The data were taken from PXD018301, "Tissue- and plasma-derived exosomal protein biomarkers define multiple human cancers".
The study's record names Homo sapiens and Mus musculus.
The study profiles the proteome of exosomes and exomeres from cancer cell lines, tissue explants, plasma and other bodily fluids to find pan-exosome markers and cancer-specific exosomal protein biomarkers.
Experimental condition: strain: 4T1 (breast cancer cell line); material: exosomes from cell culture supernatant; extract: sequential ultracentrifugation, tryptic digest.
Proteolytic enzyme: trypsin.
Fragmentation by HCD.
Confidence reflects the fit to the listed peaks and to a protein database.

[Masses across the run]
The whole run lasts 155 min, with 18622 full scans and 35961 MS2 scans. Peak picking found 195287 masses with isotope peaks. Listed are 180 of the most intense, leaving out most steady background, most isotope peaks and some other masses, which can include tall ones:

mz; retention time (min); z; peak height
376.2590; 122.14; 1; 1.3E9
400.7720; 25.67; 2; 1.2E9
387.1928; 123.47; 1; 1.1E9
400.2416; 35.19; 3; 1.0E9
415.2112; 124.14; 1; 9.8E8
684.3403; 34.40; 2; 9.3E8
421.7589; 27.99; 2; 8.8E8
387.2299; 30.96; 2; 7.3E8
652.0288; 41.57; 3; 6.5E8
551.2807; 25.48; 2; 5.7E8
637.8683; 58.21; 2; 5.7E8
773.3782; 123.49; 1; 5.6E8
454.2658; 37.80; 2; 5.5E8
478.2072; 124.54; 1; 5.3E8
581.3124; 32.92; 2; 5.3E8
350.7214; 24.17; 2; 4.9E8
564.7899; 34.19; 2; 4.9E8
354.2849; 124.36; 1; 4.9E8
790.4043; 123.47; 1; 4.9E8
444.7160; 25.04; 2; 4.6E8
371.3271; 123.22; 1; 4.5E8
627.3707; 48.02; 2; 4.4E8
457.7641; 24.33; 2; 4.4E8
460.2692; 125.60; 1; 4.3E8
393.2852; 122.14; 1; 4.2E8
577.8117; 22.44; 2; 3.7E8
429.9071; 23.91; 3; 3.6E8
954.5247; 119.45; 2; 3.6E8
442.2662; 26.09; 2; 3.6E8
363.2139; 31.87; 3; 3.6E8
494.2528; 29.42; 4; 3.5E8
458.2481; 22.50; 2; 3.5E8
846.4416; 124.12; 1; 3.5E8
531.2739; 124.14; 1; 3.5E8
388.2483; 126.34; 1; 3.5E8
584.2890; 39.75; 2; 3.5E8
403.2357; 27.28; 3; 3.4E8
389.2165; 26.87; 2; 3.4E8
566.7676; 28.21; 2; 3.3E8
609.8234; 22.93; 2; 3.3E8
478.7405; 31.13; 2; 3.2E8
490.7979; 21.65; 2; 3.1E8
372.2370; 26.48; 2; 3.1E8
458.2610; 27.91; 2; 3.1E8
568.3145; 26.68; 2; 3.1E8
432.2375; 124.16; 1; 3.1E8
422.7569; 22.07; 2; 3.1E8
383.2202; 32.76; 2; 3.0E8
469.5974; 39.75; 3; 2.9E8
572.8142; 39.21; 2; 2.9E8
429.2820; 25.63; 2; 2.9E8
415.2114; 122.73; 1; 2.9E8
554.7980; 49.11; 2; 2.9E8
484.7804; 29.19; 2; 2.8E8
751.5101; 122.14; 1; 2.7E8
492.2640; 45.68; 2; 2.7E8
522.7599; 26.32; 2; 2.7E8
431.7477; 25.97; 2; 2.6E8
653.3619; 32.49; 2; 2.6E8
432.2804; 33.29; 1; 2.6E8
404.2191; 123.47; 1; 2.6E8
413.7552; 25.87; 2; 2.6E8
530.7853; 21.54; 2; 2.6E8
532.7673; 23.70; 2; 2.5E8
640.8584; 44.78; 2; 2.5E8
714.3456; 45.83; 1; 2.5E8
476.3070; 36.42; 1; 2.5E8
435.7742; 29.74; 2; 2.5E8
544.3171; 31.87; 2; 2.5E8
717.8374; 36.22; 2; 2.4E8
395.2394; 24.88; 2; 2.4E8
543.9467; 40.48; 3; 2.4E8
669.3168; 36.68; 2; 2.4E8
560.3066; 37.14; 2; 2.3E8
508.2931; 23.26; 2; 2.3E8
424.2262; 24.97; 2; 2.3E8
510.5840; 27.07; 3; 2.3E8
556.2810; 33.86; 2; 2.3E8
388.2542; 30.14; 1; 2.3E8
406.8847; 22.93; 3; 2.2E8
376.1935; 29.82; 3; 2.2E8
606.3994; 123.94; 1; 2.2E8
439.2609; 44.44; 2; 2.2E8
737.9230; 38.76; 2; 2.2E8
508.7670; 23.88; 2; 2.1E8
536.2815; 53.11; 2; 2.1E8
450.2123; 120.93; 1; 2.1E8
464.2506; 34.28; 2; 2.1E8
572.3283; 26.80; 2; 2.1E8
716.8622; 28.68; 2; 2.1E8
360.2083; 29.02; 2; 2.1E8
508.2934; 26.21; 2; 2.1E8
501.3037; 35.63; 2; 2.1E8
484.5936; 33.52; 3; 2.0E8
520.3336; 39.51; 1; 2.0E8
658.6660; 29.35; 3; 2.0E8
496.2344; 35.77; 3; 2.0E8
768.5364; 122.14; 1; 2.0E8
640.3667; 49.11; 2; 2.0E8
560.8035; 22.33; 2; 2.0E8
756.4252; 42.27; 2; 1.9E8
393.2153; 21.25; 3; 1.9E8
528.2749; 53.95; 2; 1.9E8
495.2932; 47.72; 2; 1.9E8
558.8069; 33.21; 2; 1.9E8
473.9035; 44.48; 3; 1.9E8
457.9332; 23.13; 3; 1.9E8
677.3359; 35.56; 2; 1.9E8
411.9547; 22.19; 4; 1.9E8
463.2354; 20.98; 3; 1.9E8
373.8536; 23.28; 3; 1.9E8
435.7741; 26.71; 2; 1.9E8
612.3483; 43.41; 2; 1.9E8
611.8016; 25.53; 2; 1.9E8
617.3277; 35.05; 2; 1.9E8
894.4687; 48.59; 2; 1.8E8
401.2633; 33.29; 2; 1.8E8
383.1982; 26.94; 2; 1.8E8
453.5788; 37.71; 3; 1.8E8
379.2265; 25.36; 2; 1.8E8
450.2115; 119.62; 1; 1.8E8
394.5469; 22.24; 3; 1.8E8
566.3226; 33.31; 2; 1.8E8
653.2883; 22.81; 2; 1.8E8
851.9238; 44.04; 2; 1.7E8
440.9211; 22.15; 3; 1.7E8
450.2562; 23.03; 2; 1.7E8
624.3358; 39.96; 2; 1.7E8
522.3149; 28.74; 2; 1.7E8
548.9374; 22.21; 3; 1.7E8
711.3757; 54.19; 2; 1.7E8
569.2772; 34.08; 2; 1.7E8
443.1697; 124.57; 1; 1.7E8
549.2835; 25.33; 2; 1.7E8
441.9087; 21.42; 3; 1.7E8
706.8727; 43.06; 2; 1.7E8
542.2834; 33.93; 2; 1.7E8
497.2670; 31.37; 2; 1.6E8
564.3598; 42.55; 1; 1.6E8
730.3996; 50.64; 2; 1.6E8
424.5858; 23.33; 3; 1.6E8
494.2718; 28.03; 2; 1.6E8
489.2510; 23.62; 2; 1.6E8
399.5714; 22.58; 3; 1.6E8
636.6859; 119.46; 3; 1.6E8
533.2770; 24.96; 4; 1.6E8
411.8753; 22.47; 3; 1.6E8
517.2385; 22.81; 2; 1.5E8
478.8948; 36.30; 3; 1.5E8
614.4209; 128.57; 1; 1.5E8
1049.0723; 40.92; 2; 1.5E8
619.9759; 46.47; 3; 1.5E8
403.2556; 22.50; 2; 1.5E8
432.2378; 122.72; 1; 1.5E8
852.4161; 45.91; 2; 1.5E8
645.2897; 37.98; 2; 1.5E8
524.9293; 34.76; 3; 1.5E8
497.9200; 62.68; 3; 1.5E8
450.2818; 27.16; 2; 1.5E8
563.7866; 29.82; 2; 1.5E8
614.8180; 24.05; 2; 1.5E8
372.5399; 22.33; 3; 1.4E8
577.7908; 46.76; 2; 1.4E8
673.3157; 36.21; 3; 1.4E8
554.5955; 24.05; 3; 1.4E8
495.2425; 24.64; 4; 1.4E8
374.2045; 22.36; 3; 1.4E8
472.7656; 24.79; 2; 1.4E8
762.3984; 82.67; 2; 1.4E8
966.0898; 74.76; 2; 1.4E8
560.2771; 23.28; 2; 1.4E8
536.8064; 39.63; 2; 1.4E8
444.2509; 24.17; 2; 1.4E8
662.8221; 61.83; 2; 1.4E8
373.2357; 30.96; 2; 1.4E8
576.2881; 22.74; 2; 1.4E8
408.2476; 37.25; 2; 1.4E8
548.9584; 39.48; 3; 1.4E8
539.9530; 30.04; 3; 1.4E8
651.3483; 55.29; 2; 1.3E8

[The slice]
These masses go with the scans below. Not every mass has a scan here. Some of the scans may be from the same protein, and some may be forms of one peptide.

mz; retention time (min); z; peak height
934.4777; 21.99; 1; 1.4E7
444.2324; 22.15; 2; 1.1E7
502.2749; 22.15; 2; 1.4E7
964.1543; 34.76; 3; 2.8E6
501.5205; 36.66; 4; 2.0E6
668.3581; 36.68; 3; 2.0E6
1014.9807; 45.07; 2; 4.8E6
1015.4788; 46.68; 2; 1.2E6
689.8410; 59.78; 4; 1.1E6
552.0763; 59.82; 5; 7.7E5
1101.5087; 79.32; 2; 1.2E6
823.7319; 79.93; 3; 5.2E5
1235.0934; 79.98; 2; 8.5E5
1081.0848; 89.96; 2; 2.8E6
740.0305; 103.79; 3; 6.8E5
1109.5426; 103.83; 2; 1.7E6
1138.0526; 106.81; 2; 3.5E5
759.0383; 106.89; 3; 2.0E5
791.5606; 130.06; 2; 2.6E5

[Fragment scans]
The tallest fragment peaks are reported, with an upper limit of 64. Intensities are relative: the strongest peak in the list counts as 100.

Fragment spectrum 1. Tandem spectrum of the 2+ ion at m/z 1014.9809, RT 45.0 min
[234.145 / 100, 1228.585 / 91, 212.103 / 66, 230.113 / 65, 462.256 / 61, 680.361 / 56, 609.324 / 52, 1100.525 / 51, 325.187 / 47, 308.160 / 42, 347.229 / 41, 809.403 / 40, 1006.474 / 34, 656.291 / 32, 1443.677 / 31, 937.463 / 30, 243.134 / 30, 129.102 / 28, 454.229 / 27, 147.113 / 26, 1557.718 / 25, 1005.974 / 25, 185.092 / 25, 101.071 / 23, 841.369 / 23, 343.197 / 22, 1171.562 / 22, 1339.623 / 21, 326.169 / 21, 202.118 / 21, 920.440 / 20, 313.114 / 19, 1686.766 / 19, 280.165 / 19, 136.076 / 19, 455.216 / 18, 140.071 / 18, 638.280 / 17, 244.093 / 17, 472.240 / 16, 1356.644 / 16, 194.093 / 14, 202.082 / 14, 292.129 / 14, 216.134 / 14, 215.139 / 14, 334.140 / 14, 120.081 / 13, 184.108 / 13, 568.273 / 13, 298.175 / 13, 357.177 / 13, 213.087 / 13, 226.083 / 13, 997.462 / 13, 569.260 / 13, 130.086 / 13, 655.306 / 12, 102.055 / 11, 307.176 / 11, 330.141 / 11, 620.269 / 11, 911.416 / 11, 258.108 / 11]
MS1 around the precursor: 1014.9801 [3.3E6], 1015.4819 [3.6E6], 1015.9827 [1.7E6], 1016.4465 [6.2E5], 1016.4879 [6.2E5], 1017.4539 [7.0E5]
Peak annotations: {"y2": 234.145, "y11": 1228.585, "b2-H2O": 212.103, "b2": 230.113, "y4": 462.256, "y6": 680.361, "y5": 609.324, "y9": 1100.525, "b3-H2O": 325.187, "y3": 347.229, "y7": 809.403, "prec-NH3(2+)": 1006.474, "b6-NH3": 656.291, "y13": 1443.677, "y8": 937.463, "int(IE)": 243.134, "y1-H2O": 129.102, "b4-H2O": 454.229, "y1": 147.113, "y14": 1557.718, "prec-H2O(2+)": 1005.974, "a1": 101.071, "b8-NH3": 841.369, "b3": 343.197, "y10": 1171.562, "y12-NH3": 1339.623, "b3-NH3": 326.169, "a2": 202.118, "y8-NH3": 920.440, "y15": 1686.766, "imm(Y)": 136.076, "b4-NH3": 455.216, "int(EN)": 244.093, "b4": 472.240, "y12": 1356.644, "int(NS)": 202.082, "int(YQ)": 292.129, "y2-H2O": 216.134, "int(TI)": 215.139, "int(AFD)": 334.140, "imm(F)": 120.081, "b5-H2O": 568.273, "int(IEN)": 357.177, "b2-NH3": 213.087, "int(EN-H2O)": 226.083, "b5-NH3": 569.260, "y1-NH3": 130.086, "b6-H2O": 655.306, "imm(E)": 102.055, "int(NSQ)": 330.141, "b9-H2O": 911.416, "int(QE)": 258.108}
ID: QTIENSQGAYQEAFDISK - 99%
From: 14-3-3 protein theta (Ywhaq, P68254)

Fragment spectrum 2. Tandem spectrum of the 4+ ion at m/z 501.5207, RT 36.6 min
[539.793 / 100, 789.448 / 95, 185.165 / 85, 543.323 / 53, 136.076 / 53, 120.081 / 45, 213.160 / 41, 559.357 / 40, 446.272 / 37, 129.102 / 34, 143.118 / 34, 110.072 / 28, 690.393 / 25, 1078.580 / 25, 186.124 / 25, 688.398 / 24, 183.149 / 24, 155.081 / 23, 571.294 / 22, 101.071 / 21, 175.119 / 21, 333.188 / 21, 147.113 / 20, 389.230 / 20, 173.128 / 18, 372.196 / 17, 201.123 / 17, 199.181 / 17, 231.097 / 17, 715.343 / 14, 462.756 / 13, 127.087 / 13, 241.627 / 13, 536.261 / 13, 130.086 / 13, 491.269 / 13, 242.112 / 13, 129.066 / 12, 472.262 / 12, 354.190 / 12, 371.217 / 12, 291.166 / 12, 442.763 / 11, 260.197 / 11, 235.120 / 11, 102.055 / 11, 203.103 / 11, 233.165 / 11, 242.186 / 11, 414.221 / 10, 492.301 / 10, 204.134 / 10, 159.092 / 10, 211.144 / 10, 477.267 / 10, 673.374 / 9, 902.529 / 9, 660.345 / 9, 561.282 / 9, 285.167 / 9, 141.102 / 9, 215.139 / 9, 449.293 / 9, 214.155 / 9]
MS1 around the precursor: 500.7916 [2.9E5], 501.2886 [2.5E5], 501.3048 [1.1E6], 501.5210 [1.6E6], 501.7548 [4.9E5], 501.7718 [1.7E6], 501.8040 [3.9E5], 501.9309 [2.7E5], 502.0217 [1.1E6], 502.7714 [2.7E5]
Peak annotations: {"y10(2+)": 539.793, "y5": 543.323, "imm(F)": 120.081, "y4": 446.272, "imm(H)": 110.072, "y6": 690.393, "y10": 1078.580, "b6": 571.294, "imm(Q)": 101.071, "y1": 175.119, "y3": 333.188, "b4": 372.196, "b8": 715.343, "y8(2+)": 462.756, "b5-H2O(2+)": 241.627, "int(PGPHF)": 536.261, "y9(2+)": 491.269, "int(SGP)": 242.112, "b4-H2O": 354.190, "y13(2+)": 673.374, "b3": 285.167}
ID: RGASQASGPLPGPHFPLTGR - 99%
From: Thyroid receptor-interacting protein 6 (Trip6, Q9Z1Y4)
Likely co-fragmented peptide: VLTEIIASR/2 at m/z 501.30, with b2 213.160, y5 559.357, y6 688.398, y7 789.448, y8 902.529

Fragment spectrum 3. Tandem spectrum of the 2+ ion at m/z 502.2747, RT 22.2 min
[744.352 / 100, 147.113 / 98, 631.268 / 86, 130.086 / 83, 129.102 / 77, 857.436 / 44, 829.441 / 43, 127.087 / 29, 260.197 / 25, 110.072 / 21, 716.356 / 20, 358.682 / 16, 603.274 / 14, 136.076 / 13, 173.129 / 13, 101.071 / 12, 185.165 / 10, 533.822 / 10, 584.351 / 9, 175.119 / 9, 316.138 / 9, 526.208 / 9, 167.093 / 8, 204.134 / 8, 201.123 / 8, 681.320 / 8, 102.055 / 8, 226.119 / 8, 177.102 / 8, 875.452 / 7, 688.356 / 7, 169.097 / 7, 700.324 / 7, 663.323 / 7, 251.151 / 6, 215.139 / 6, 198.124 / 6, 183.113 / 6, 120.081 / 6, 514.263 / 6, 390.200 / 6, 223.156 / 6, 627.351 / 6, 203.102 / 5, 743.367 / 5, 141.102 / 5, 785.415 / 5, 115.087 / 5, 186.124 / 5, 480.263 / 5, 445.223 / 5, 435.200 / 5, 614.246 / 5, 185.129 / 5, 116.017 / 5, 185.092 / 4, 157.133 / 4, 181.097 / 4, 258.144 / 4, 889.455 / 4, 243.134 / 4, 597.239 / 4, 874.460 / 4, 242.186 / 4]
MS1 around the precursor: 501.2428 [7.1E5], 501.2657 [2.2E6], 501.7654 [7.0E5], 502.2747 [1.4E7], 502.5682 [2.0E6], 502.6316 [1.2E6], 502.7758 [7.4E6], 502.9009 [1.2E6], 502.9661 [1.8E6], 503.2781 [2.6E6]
Peak annotations: {"b6": 744.352, "y1": 147.113, "b5": 631.268, "y1-NH3": 130.086, "y1-H2O": 129.102, "b7": 857.436, "a7": 829.441, "y2": 260.197, "a6": 716.356, "a5": 603.274, "b5(2+)": 316.138, "imm(E)": 102.055, "int(EL-CO)": 215.139, "int(RDEL)": 514.263, "a2": 203.102, "b5-NH3": 614.246, "int(EL)": 243.134, "y2-H2O": 242.186}
ID: TERDELLK - 80%; else anything else - 20%
From: Programmed cell death 6-interacting protein (Pdcd6ip, Q9WU78), if the peptide is right

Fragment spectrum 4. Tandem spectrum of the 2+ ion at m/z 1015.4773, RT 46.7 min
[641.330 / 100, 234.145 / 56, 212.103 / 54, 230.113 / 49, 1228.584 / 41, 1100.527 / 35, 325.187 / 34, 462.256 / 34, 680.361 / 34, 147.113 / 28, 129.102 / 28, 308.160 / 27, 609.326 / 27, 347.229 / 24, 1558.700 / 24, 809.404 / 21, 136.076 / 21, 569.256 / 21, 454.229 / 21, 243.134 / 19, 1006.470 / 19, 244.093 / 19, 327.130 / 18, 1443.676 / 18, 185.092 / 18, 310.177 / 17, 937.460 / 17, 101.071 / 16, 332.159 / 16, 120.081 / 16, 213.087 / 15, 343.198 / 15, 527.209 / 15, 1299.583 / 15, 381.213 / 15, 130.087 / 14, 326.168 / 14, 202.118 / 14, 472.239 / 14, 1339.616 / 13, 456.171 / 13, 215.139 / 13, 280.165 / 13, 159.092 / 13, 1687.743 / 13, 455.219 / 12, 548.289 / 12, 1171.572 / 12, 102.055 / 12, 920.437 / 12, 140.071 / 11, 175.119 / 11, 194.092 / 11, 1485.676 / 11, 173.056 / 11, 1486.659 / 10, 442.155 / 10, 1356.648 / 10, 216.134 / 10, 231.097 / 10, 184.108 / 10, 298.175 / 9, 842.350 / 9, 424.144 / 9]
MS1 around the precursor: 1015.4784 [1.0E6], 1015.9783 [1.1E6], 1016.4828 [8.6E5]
Relative to scan 1, the neutral mass is about 0.99 Da heavier. Shared peaks include that scan's y6, y7, y8, y9, y10, y11, y12 and y13. Shifted by that mass: that scan's y14 to 1558.700, y15 to 1687.743.
Peak annotations: {"y2": 234.145, "b2-H2O": 212.103, "b2": 230.113, "y11": 1228.584, "y9": 1100.527, "b3-H2O": 325.187, "y4": 462.256, "y6": 680.361, "y1": 147.113, "y1-H2O": 129.102, "y5": 609.326, "y3": 347.229, "y14": 1558.700, "y7": 809.404, "imm(Y)": 136.076, "b5-H2O": 569.256, "b4-H2O": 454.229, "int(IE)": 243.134, "prec-H2O(2+)": 1006.470, "y13": 1443.676, "y8": 937.460, "a1": 101.071, "imm(F)": 120.081, "b2-NH3": 213.087, "b3": 343.198, "y1-NH3": 130.087, "b3-NH3": 326.168, "a2": 202.118, "b4": 472.239, "y12-NH3": 1339.616, "int(TI)": 215.139, "y15": 1687.743, "y10": 1171.572, "imm(E)": 102.055, "y8-NH3": 920.437, "y12": 1356.648, "y2-H2O": 216.134, "b8-NH3": 842.350}
ID: QTIEN(deam)SQGAYQEAFDISK - 98%
From: 14-3-3 protein theta (Ywhaq, P68254)

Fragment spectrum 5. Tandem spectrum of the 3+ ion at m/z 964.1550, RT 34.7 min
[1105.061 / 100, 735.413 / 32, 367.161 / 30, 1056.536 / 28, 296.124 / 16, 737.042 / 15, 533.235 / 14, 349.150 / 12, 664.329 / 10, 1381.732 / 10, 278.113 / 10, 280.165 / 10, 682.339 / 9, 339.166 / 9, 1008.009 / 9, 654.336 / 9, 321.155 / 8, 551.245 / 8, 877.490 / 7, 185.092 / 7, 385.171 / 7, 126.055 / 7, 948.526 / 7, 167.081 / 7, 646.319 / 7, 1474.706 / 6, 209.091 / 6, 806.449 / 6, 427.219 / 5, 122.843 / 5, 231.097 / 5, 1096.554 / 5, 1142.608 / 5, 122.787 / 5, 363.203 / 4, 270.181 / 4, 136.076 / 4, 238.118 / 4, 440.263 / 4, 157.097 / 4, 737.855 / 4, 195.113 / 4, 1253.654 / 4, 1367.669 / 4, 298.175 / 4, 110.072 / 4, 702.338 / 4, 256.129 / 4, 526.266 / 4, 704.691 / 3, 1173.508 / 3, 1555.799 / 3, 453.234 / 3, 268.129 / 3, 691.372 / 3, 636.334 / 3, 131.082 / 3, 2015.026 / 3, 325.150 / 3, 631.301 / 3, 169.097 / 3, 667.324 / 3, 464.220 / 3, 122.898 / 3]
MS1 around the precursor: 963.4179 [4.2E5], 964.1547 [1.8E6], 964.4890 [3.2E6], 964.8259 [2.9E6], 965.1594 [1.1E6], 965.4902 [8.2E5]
Peak annotations: {"y23(2+)": 1105.061, "y7": 735.413, "b4-H2O": 367.161, "y22(2+)": 1056.536, "b3-H2O": 296.124, "b7-H2O": 664.329, "y15": 1381.732, "int(PSI-H2O)": 280.165, "b7": 682.339, "y21(2+)": 1008.009, "b6-H2O": 551.245, "y9": 877.490, "int(PS)": 185.092, "b4": 385.171, "y10": 948.526, "int(PS-H2O)": 167.081, "b2-H2O": 209.091, "y8": 806.449, "y23-NH3(2+)": 1096.554, "y12": 1142.608, "int(PPPA)": 363.203, "imm(Y)": 136.076, "int(PSA-H2O)": 238.118, "y4": 440.263, "int(PS-CO)": 157.097, "int(PP)": 195.113, "y26(2+)": 1253.654, "int(PSI)": 298.175, "imm(H)": 110.072, "int(PSA)": 256.129, "int(PPPAY)": 526.266, "y17": 1555.799, "y15(2+)": 691.372, "y21": 2015.026, "int(AP)": 169.097, "b5-H2O": 464.220}
ID: EPSAPSIPPPAYQSSPAAGHAAAPPTPAPR - 90%
From: Programmed cell death 6-interacting protein (Pdcd6ip, Q9WU78)

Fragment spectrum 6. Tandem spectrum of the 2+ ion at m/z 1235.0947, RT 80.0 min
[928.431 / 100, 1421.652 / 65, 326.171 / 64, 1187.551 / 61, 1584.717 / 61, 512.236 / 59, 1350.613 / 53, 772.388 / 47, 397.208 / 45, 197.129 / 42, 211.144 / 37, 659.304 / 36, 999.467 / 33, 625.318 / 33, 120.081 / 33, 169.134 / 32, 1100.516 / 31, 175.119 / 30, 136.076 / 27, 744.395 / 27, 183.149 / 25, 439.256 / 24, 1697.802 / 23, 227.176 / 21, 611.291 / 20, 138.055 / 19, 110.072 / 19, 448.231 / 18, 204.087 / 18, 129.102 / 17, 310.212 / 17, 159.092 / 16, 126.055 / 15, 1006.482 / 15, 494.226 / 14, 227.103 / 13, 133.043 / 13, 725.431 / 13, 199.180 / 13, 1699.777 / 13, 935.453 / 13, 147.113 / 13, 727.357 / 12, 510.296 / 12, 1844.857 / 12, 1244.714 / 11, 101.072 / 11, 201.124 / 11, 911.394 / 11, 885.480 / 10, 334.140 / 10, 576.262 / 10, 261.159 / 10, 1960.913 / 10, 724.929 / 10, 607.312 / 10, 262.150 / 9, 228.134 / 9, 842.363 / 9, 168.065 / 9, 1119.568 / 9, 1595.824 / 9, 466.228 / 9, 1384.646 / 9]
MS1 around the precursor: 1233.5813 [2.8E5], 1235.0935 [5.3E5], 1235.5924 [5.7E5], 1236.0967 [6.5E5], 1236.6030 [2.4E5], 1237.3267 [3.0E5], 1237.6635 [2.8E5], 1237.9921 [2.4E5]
Peak annotations: {"y7": 928.431, "y12": 1421.652, "int(PVE)": 326.171, "y10": 1187.551, "y13": 1584.717, "int(PVEAD)": 512.236, "y11": 1350.613, "b7": 772.388, "int(PVEA)": 397.208, "int(PV)": 197.129, "b2": 211.144, "int(PVEADF)": 659.304, "y8": 999.467, "b6": 625.318, "imm(F)": 120.081, "int(PV-CO)": 169.134, "y9": 1100.516, "y1": 175.119, "imm(Y)": 136.076, "a7": 744.395, "a2": 183.149, "b4": 439.256, "y14": 1697.802, "y4": 611.291, "y3": 448.231, "b3": 310.212, "imm(W)": 159.092, "b5": 510.296, "y15": 1844.857, "y7-NH3": 911.394, "b8": 885.480, "int(ADF)": 334.140, "int(FL)": 261.159, "b6-H2O": 607.312, "b10": 1119.568}
ID: IPVEADFLYAYSTAPGYYSWR - 99%
From: Caspase-3 (Casp3, P70677)

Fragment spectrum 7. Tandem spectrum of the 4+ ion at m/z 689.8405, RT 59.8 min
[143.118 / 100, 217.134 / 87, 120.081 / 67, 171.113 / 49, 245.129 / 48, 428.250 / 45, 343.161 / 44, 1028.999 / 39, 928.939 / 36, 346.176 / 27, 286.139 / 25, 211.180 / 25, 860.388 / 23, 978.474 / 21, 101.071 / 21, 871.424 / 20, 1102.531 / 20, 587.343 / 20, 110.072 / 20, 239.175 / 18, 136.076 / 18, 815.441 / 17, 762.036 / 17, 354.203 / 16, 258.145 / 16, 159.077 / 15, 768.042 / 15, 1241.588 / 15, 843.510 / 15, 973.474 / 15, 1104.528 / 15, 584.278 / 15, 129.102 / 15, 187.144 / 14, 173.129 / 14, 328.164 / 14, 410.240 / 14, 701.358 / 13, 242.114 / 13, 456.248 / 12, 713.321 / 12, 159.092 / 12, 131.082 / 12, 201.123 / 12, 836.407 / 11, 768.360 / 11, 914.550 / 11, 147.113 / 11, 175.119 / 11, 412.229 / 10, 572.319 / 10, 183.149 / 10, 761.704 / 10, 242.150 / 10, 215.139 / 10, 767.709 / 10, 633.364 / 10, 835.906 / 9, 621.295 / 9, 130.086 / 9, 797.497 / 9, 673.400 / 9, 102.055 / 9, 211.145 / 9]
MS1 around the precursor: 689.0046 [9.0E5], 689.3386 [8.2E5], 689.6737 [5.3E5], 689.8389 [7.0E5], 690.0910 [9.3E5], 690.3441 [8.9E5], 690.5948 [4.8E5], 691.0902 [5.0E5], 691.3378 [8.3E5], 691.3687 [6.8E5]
Peak annotations: {"a2": 143.118, "int(PF-CO)": 217.134, "imm(F)": 120.081, "b2": 171.113, "int(PF)": 245.129, "a5": 428.250, "b4": 343.161, "y17(2+)": 1028.999, "y15(2+)": 928.939, "int(PFT)": 346.176, "b3": 286.139, "y16(2+)": 978.474, "imm(Q)": 101.071, "y14(2+)": 871.424, "y18(2+)": 1102.531, "y4": 587.343, "imm(H)": 110.072, "a3": 258.145, "y19(3+) M+1": 768.042, "y9": 1241.588, "y8": 1104.528, "y1-H2O": 129.102, "int(TV-CO)": 173.129, "int(PFT-H2O)": 328.164, "b5": 456.248, "int(TV)": 201.123, "y13(2+) M+1": 836.407, "y1": 147.113, "int(IP-CO)": 183.149, "int(QI)": 242.150, "y19(3+)": 767.709, "y13(2+)": 835.906, "y9(2+)": 621.295, "y1-NH3": 130.086, "imm(E)": 102.055, "int(IP)": 211.145}
ID: GLDGIPFTVDATSQIHC(cam)IEDFHRK - 99%
From: Thyroid receptor-interacting protein 6 (Trip6, Q9Z1Y4)

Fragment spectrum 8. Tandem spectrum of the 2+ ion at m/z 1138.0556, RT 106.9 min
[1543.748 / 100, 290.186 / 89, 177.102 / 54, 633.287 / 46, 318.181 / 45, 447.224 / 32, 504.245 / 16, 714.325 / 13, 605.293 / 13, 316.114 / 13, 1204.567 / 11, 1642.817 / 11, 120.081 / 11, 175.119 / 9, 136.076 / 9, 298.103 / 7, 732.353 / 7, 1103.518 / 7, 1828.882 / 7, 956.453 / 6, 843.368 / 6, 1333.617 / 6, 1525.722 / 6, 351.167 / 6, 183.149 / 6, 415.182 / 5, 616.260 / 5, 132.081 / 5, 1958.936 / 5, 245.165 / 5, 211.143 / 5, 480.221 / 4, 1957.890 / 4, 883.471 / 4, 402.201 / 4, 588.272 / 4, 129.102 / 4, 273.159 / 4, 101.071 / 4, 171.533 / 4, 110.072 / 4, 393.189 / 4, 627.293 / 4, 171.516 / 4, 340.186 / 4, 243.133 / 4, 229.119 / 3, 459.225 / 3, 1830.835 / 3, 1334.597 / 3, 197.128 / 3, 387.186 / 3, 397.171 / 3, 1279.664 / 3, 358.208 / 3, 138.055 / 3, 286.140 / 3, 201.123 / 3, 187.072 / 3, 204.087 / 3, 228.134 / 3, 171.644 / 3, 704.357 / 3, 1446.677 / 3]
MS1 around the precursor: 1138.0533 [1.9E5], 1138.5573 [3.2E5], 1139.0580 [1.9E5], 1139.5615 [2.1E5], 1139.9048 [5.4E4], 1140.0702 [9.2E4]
Peak annotations: {"y13": 1543.748, "a2": 290.186, "a1": 177.102, "b5": 633.287, "b2": 318.181, "b3": 447.224, "b4": 504.245, "y6": 714.325, "a5": 605.293, "int(EGE)": 316.114, "y10": 1204.567, "y14": 1642.817, "imm(F)": 120.081, "y1": 175.119, "int(EGE-H2O)": 298.103, "b6": 732.353, "y9": 1103.518, "y16": 1828.882, "y8": 956.453, "y7": 843.368, "y11": 1333.617, "int(PL-CO)": 183.149, "int(EGEV)": 415.182, "int(PL)": 211.143, "y4": 480.221, "y3": 393.189, "y5": 627.293, "int(PLE)": 340.186, "int(LE)": 243.133, "int(EV)": 229.119, "int(VP)": 197.128, "int(GEV)": 286.140, "int(EV-CO)": 201.123, "int(EG)": 187.072, "a6": 704.357}
ID: (cam)-FLEGEVPLETFLESFSSMR - 75%; else anything else - 25%
From: Vacuolar protein sorting-associated protein 37C (Vps37c, Q8R105), if the peptide is right

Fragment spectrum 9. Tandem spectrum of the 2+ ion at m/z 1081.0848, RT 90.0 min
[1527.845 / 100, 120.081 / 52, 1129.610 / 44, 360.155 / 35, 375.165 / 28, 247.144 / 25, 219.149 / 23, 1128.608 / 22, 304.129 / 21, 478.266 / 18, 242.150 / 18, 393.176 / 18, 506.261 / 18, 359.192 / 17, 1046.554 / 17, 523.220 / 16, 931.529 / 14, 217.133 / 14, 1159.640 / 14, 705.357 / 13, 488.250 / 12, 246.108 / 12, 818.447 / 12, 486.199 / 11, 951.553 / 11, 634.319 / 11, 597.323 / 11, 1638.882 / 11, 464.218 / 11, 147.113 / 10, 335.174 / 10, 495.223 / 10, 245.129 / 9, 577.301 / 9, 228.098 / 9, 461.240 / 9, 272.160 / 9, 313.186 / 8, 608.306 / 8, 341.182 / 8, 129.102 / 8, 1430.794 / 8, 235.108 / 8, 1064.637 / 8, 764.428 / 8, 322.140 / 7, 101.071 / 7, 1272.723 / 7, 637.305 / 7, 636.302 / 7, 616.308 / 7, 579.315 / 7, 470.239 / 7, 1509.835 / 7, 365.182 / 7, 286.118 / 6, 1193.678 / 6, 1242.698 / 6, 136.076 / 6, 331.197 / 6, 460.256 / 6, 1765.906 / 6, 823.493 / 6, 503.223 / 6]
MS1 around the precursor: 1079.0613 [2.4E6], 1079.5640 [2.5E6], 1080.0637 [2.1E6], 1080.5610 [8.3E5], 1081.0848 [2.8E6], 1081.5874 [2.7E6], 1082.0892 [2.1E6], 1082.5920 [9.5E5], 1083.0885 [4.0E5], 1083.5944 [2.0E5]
Peak annotations: {"y14": 1527.845, "imm(F)": 120.081, "b4-H2O": 375.165, "b3-H2O": 304.129, "a5": 478.266, "int(LQ)": 242.150, "b4": 393.176, "b5": 506.261, "int(SSAL)": 359.192, "y9": 1046.554, "y8": 931.529, "y10": 1159.640, "y6": 705.357, "b5-H2O": 488.250, "int(SSA)": 246.108, "y7": 818.447, "b6": 634.319, "int(PGTLLD)": 597.323, "y15-NH3": 1638.882, "y4": 464.218, "y1": 147.113, "y3": 335.174, "y5": 577.301, "int(SSA-H2O)": 228.098, "int(SAL)": 272.160, "int(ALQ)": 313.186, "y1-H2O": 129.102, "y13": 1430.794, "b2": 235.108, "y14(2+)": 764.428, "b3": 322.140, "imm(Q)": 101.071, "y11": 1272.723, "b6-H2O": 616.308, "y14-H2O": 1509.835, "a4": 365.182}
ID: FSSALQPGTLLDLLQIEGMK - 99%
From: Vacuolar protein sorting-associated protein 37C (Vps37c, Q8R105)

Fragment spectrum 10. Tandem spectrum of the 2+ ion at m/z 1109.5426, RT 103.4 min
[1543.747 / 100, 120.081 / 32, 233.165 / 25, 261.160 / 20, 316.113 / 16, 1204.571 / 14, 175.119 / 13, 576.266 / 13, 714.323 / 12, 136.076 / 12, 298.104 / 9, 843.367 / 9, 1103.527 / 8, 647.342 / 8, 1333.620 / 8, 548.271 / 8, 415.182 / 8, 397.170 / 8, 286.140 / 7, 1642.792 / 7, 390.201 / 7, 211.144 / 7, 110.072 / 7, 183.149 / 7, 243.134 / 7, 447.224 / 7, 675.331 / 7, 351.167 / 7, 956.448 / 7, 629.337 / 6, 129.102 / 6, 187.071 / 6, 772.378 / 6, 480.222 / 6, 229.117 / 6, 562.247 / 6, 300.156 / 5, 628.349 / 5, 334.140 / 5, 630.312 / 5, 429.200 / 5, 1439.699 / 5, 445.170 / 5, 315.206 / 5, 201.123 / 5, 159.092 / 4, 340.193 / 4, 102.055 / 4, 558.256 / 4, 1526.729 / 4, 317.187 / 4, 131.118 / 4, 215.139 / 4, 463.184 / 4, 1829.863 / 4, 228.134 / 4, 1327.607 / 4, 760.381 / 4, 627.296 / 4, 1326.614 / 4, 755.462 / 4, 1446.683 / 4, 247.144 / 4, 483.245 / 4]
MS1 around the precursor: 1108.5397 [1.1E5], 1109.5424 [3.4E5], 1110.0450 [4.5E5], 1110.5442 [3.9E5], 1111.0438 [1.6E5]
Peak annotations: {"y13": 1543.747, "imm(F)": 120.081, "a2": 233.165, "b2": 261.160, "int(EGE)": 316.113, "y10": 1204.571, "y1": 175.119, "b5": 576.266, "y6": 714.323, "int(EGE-H2O)": 298.104, "y7": 843.367, "y9": 1103.527, "a6": 647.342, "y11": 1333.620, "a5": 548.271, "int(EGEV)": 415.182, "int(GEV)": 286.140, "y14": 1642.792, "b3": 390.201, "int(PL)": 211.144, "int(PL-CO)": 183.149, "int(LE)": 243.134, "b4": 447.224, "b6": 675.331, "y8": 956.448, "int(EG)": 187.071, "b7": 772.378, "y4": 480.222, "int(EV)": 229.117, "int(LEG)": 300.156, "int(LEGE)": 429.200, "int(EV-CO)": 201.123, "imm(E)": 102.055, "b5-H2O": 558.256, "y13-NH3": 1526.729, "int(LE-CO)": 215.139, "y5": 627.296, "y12": 1446.683}
ID: FLEGEVPLETFLESFSSMR - 99%
From: Vacuolar protein sorting-associated protein 37C (Vps37c, Q8R105)

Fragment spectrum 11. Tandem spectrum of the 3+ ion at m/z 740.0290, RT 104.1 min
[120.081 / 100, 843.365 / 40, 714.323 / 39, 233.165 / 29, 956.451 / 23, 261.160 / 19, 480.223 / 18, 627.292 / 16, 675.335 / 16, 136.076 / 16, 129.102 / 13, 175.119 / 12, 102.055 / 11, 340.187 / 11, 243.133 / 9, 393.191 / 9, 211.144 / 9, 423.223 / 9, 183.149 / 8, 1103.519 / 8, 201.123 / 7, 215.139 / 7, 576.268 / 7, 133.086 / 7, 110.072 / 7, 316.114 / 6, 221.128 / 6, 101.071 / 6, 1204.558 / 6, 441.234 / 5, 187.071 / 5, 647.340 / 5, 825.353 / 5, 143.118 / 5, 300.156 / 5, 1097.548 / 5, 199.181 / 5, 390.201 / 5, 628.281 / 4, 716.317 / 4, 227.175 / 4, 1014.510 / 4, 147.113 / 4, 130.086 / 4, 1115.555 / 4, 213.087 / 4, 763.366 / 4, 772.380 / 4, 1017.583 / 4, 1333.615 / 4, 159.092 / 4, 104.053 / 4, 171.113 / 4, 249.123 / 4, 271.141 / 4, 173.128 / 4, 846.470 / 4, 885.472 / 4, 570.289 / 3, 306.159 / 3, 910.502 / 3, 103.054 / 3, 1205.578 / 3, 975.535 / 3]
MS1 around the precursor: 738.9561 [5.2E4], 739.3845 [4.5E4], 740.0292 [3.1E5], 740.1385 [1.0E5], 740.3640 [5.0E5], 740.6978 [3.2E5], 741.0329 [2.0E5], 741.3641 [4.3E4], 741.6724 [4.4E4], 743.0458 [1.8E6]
The same neutral mass as scan 10, at another charge. Shared peaks include that scan's y4, y5, y6, y7, y8, y9, y10 and y11.
Peak annotations: {"imm(F)": 120.081, "y7": 843.365, "y6": 714.323, "a2": 233.165, "y8": 956.451, "b2": 261.160, "y4": 480.223, "y5": 627.292, "b6": 675.335, "y1": 175.119, "imm(E)": 102.055, "int(PLE)": 340.187, "int(LE)": 243.133, "y3": 393.191, "int(PL)": 211.144, "int(PL-CO)": 183.149, "y9": 1103.519, "int(LE-CO)": 215.139, "b5": 576.268, "int(EGE)": 316.114, "int(TF-CO)": 221.128, "y10": 1204.558, "int(PLET)": 441.234, "int(EG)": 187.071, "a6": 647.340, "y7-H2O": 825.353, "int(LEG)": 300.156, "b10-H2O": 1097.548, "b3": 390.201, "b9": 1014.510, "b10": 1115.555, "y13-H2O(2+)": 763.366, "b7": 772.380, "y11": 1333.615, "imm(M)": 104.053, "int(TF)": 249.123, "b8": 885.472, "y2": 306.159}
ID: FLEGEVPLETFLESFSSMR - 99%
From: Vacuolar protein sorting-associated protein 37C (Vps37c, Q8R105)

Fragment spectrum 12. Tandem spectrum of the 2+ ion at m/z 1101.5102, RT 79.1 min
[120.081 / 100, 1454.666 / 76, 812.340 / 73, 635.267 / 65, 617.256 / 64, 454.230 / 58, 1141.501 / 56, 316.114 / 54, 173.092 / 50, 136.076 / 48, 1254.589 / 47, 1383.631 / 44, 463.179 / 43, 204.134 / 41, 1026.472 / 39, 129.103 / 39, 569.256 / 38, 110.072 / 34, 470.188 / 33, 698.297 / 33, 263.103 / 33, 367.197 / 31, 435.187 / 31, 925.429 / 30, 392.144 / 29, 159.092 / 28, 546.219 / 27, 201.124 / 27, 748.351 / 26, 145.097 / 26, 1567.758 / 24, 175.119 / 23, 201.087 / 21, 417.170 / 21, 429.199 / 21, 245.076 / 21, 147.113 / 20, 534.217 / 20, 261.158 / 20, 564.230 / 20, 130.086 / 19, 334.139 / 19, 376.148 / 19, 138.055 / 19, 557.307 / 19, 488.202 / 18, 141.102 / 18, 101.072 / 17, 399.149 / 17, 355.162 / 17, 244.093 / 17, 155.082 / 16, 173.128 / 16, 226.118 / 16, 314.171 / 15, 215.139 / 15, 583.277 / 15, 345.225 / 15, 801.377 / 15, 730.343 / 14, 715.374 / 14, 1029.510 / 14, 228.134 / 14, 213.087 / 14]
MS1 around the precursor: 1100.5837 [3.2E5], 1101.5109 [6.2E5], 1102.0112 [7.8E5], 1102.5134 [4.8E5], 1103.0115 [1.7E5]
Peak annotations: none made
ID: no reliable match

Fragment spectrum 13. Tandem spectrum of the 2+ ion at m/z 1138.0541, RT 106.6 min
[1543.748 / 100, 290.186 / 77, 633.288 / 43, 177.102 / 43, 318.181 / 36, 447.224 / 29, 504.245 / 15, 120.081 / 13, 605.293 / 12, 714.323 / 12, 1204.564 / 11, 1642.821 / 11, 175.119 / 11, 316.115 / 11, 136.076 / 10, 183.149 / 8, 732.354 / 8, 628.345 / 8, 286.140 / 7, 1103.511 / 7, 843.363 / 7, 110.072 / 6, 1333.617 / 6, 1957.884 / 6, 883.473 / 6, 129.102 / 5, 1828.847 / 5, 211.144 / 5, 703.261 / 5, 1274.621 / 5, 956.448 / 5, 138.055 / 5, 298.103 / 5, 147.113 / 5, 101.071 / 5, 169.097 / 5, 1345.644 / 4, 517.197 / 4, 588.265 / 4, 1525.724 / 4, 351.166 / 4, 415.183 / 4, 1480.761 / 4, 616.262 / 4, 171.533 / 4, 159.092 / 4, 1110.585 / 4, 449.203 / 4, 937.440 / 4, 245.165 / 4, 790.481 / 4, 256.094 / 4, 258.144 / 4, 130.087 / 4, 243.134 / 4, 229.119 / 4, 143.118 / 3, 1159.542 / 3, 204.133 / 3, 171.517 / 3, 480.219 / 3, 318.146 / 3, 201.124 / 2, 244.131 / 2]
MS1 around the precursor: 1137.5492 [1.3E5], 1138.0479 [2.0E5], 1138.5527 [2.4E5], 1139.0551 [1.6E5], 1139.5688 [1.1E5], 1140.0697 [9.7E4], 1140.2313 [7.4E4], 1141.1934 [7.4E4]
Compared with scan 10, this peptide measures about 57.02 Da heavier. Recurring here: that scan's y6, y7, y8, y9, y10, y11, y13 and y14. Moved by the same mass: that scan's b2 to 318.181, b3 to 447.224, b4 to 504.245, b5 to 633.288, b6 to 732.354.
Peak annotations: {"y13": 1543.748, "a2": 290.186, "b5": 633.288, "a1": 177.102, "b2": 318.181, "b3": 447.224, "b4": 504.245, "imm(F)": 120.081, "a5": 605.293, "y6": 714.323, "y10": 1204.564, "y14": 1642.821, "y1": 175.119, "int(EGE)": 316.115, "int(PL-CO)": 183.149, "b6": 732.354, "int(GEV)": 286.140, "y9": 1103.511, "y7": 843.363, "y11": 1333.617, "int(PL)": 211.144, "y8": 956.448, "int(EGE-H2O)": 298.103, "y13-H2O": 1525.724, "int(EGEV)": 415.183, "int(LE)": 243.134, "int(EV)": 229.119, "y4": 480.219, "int(EV-CO)": 201.124}
ID: (cam)-FLEGEVPLETFLESFSSMR - 75%; else anything else - 25%
From: Vacuolar protein sorting-associated protein 37C (Vps37c, Q8R105), if the peptide is right

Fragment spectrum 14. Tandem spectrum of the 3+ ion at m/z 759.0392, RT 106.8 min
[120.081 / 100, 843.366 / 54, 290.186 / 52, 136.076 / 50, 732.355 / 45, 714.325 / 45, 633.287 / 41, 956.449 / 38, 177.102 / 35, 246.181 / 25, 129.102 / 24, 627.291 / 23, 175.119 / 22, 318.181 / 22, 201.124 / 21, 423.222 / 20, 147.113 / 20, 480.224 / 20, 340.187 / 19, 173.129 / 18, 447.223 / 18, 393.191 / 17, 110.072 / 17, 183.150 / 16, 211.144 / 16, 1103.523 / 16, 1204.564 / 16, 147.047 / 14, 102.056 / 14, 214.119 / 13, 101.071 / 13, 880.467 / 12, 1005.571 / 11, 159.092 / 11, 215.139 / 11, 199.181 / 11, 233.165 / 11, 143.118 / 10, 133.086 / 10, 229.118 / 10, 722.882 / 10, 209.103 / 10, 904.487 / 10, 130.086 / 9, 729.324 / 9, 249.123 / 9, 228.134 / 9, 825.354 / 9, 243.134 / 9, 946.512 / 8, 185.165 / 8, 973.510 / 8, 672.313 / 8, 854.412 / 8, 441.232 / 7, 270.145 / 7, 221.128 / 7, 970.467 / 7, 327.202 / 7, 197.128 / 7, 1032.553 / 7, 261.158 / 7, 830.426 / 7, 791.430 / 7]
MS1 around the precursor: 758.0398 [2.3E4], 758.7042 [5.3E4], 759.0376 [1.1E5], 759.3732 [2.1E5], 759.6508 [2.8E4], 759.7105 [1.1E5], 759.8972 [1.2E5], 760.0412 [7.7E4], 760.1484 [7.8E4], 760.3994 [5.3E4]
Compared with scan 10, this peptide measures about 57.03 Da heavier. Recurring here: that scan's y1, y4, y5, y6, y7, y8, y9 and y10. Moved by the same mass: scan 10's b2 to 318.181, b3 to 447.223, b5 to 633.287, b6 to 732.355.
Peak annotations: {"imm(F)": 120.081, "y7": 843.366, "a2": 290.186, "b6": 732.355, "y6": 714.325, "b5": 633.287, "y8": 956.449, "a1": 177.102, "y5": 627.291, "y1": 175.119, "b2": 318.181, "int(EV-CO)": 201.124, "y4": 480.224, "int(PLE)": 340.187, "b3": 447.223, "y3": 393.191, "int(PL-CO)": 183.150, "int(PL)": 211.144, "y9": 1103.523, "y10": 1204.564, "imm(E)": 102.056, "int(LE-CO)": 215.139, "int(FL-CO)": 233.165, "int(EV)": 229.118, "int(TF)": 249.123, "y7-H2O": 825.354, "int(LE)": 243.134, "int(PLET)": 441.232, "int(TF-CO)": 221.128, "y17-H2O(2+)": 970.467, "int(VP)": 197.128, "int(FL)": 261.158}
ID: (cam)-FLEGEVPLETFLESFSSMR - 75%; else anything else - 25%
From: Vacuolar protein sorting-associated protein 37C (Vps37c, Q8R105), if the peptide is right

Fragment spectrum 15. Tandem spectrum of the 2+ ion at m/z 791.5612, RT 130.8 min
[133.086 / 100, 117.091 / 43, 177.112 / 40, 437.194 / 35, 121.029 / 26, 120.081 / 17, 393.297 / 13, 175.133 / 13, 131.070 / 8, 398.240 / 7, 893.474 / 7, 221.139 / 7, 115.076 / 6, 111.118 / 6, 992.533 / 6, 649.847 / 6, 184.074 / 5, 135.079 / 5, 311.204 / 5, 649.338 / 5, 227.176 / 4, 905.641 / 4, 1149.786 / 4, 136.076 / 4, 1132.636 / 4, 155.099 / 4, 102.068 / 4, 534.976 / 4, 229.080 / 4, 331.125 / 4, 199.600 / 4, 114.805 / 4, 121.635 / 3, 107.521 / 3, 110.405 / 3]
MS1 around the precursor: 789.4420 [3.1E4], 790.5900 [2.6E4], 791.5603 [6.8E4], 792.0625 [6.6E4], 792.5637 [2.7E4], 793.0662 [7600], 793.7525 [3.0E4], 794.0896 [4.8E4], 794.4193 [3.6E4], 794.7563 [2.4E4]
Peak annotations: none made
ID: not identified

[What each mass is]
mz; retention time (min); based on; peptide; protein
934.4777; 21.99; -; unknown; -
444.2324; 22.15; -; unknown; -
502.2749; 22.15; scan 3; TERDELLK (uncertain); Pdcd6ip, if the peptide is right
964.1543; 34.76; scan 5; EPSAPSIPPPAYQSSPAAGHAAAPPTPAPR; Pdcd6ip
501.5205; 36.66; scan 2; RGASQASGPLPGPHFPLTGR; Trip6
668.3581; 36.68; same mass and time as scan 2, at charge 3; RGASQASGPLPGPHFPLTGR; Trip6
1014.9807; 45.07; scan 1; QTIENSQGAYQEAFDISK; Ywhaq
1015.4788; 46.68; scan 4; QTIEN(deam)SQGAYQEAFDISK; Ywhaq
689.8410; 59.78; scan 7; GLDGIPFTVDATSQIHC(cam)IEDFHRK; Trip6
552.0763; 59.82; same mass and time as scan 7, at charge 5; GLDGIPFTVDATSQIHC(cam)IEDFHRK; Trip6
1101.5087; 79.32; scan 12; unknown; -
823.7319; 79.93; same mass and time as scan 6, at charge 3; IPVEADFLYAYSTAPGYYSWR; Casp3
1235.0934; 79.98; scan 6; IPVEADFLYAYSTAPGYYSWR; Casp3
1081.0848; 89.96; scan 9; FSSALQPGTLLDLLQIEGMK; Vps37c
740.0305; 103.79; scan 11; FLEGEVPLETFLESFSSMR; Vps37c
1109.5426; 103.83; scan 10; FLEGEVPLETFLESFSSMR; Vps37c
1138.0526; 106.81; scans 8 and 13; (cam)-FLEGEVPLETFLESFSSMR (uncertain); Vps37c, if the peptide is right
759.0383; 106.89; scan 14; (cam)-FLEGEVPLETFLESFSSMR (uncertain); Vps37c, if the peptide is right
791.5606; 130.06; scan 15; unknown; -

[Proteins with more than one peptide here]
- Scans 2 and 7: 2 peptides of Thyroid receptor-interacting protein 6 (Trip6, Q9Z1Y4). These scans cover residues 190-209 and 375-398 of its 480 residues.
- Scans 9, 10 and 11: 2 peptides of Vacuolar protein sorting-associated protein 37C (Vps37c, Q8R105). These scans cover residues 91-110 and 122-140 of its 352 residues. Scans 8, 13 and 14 may belong here too.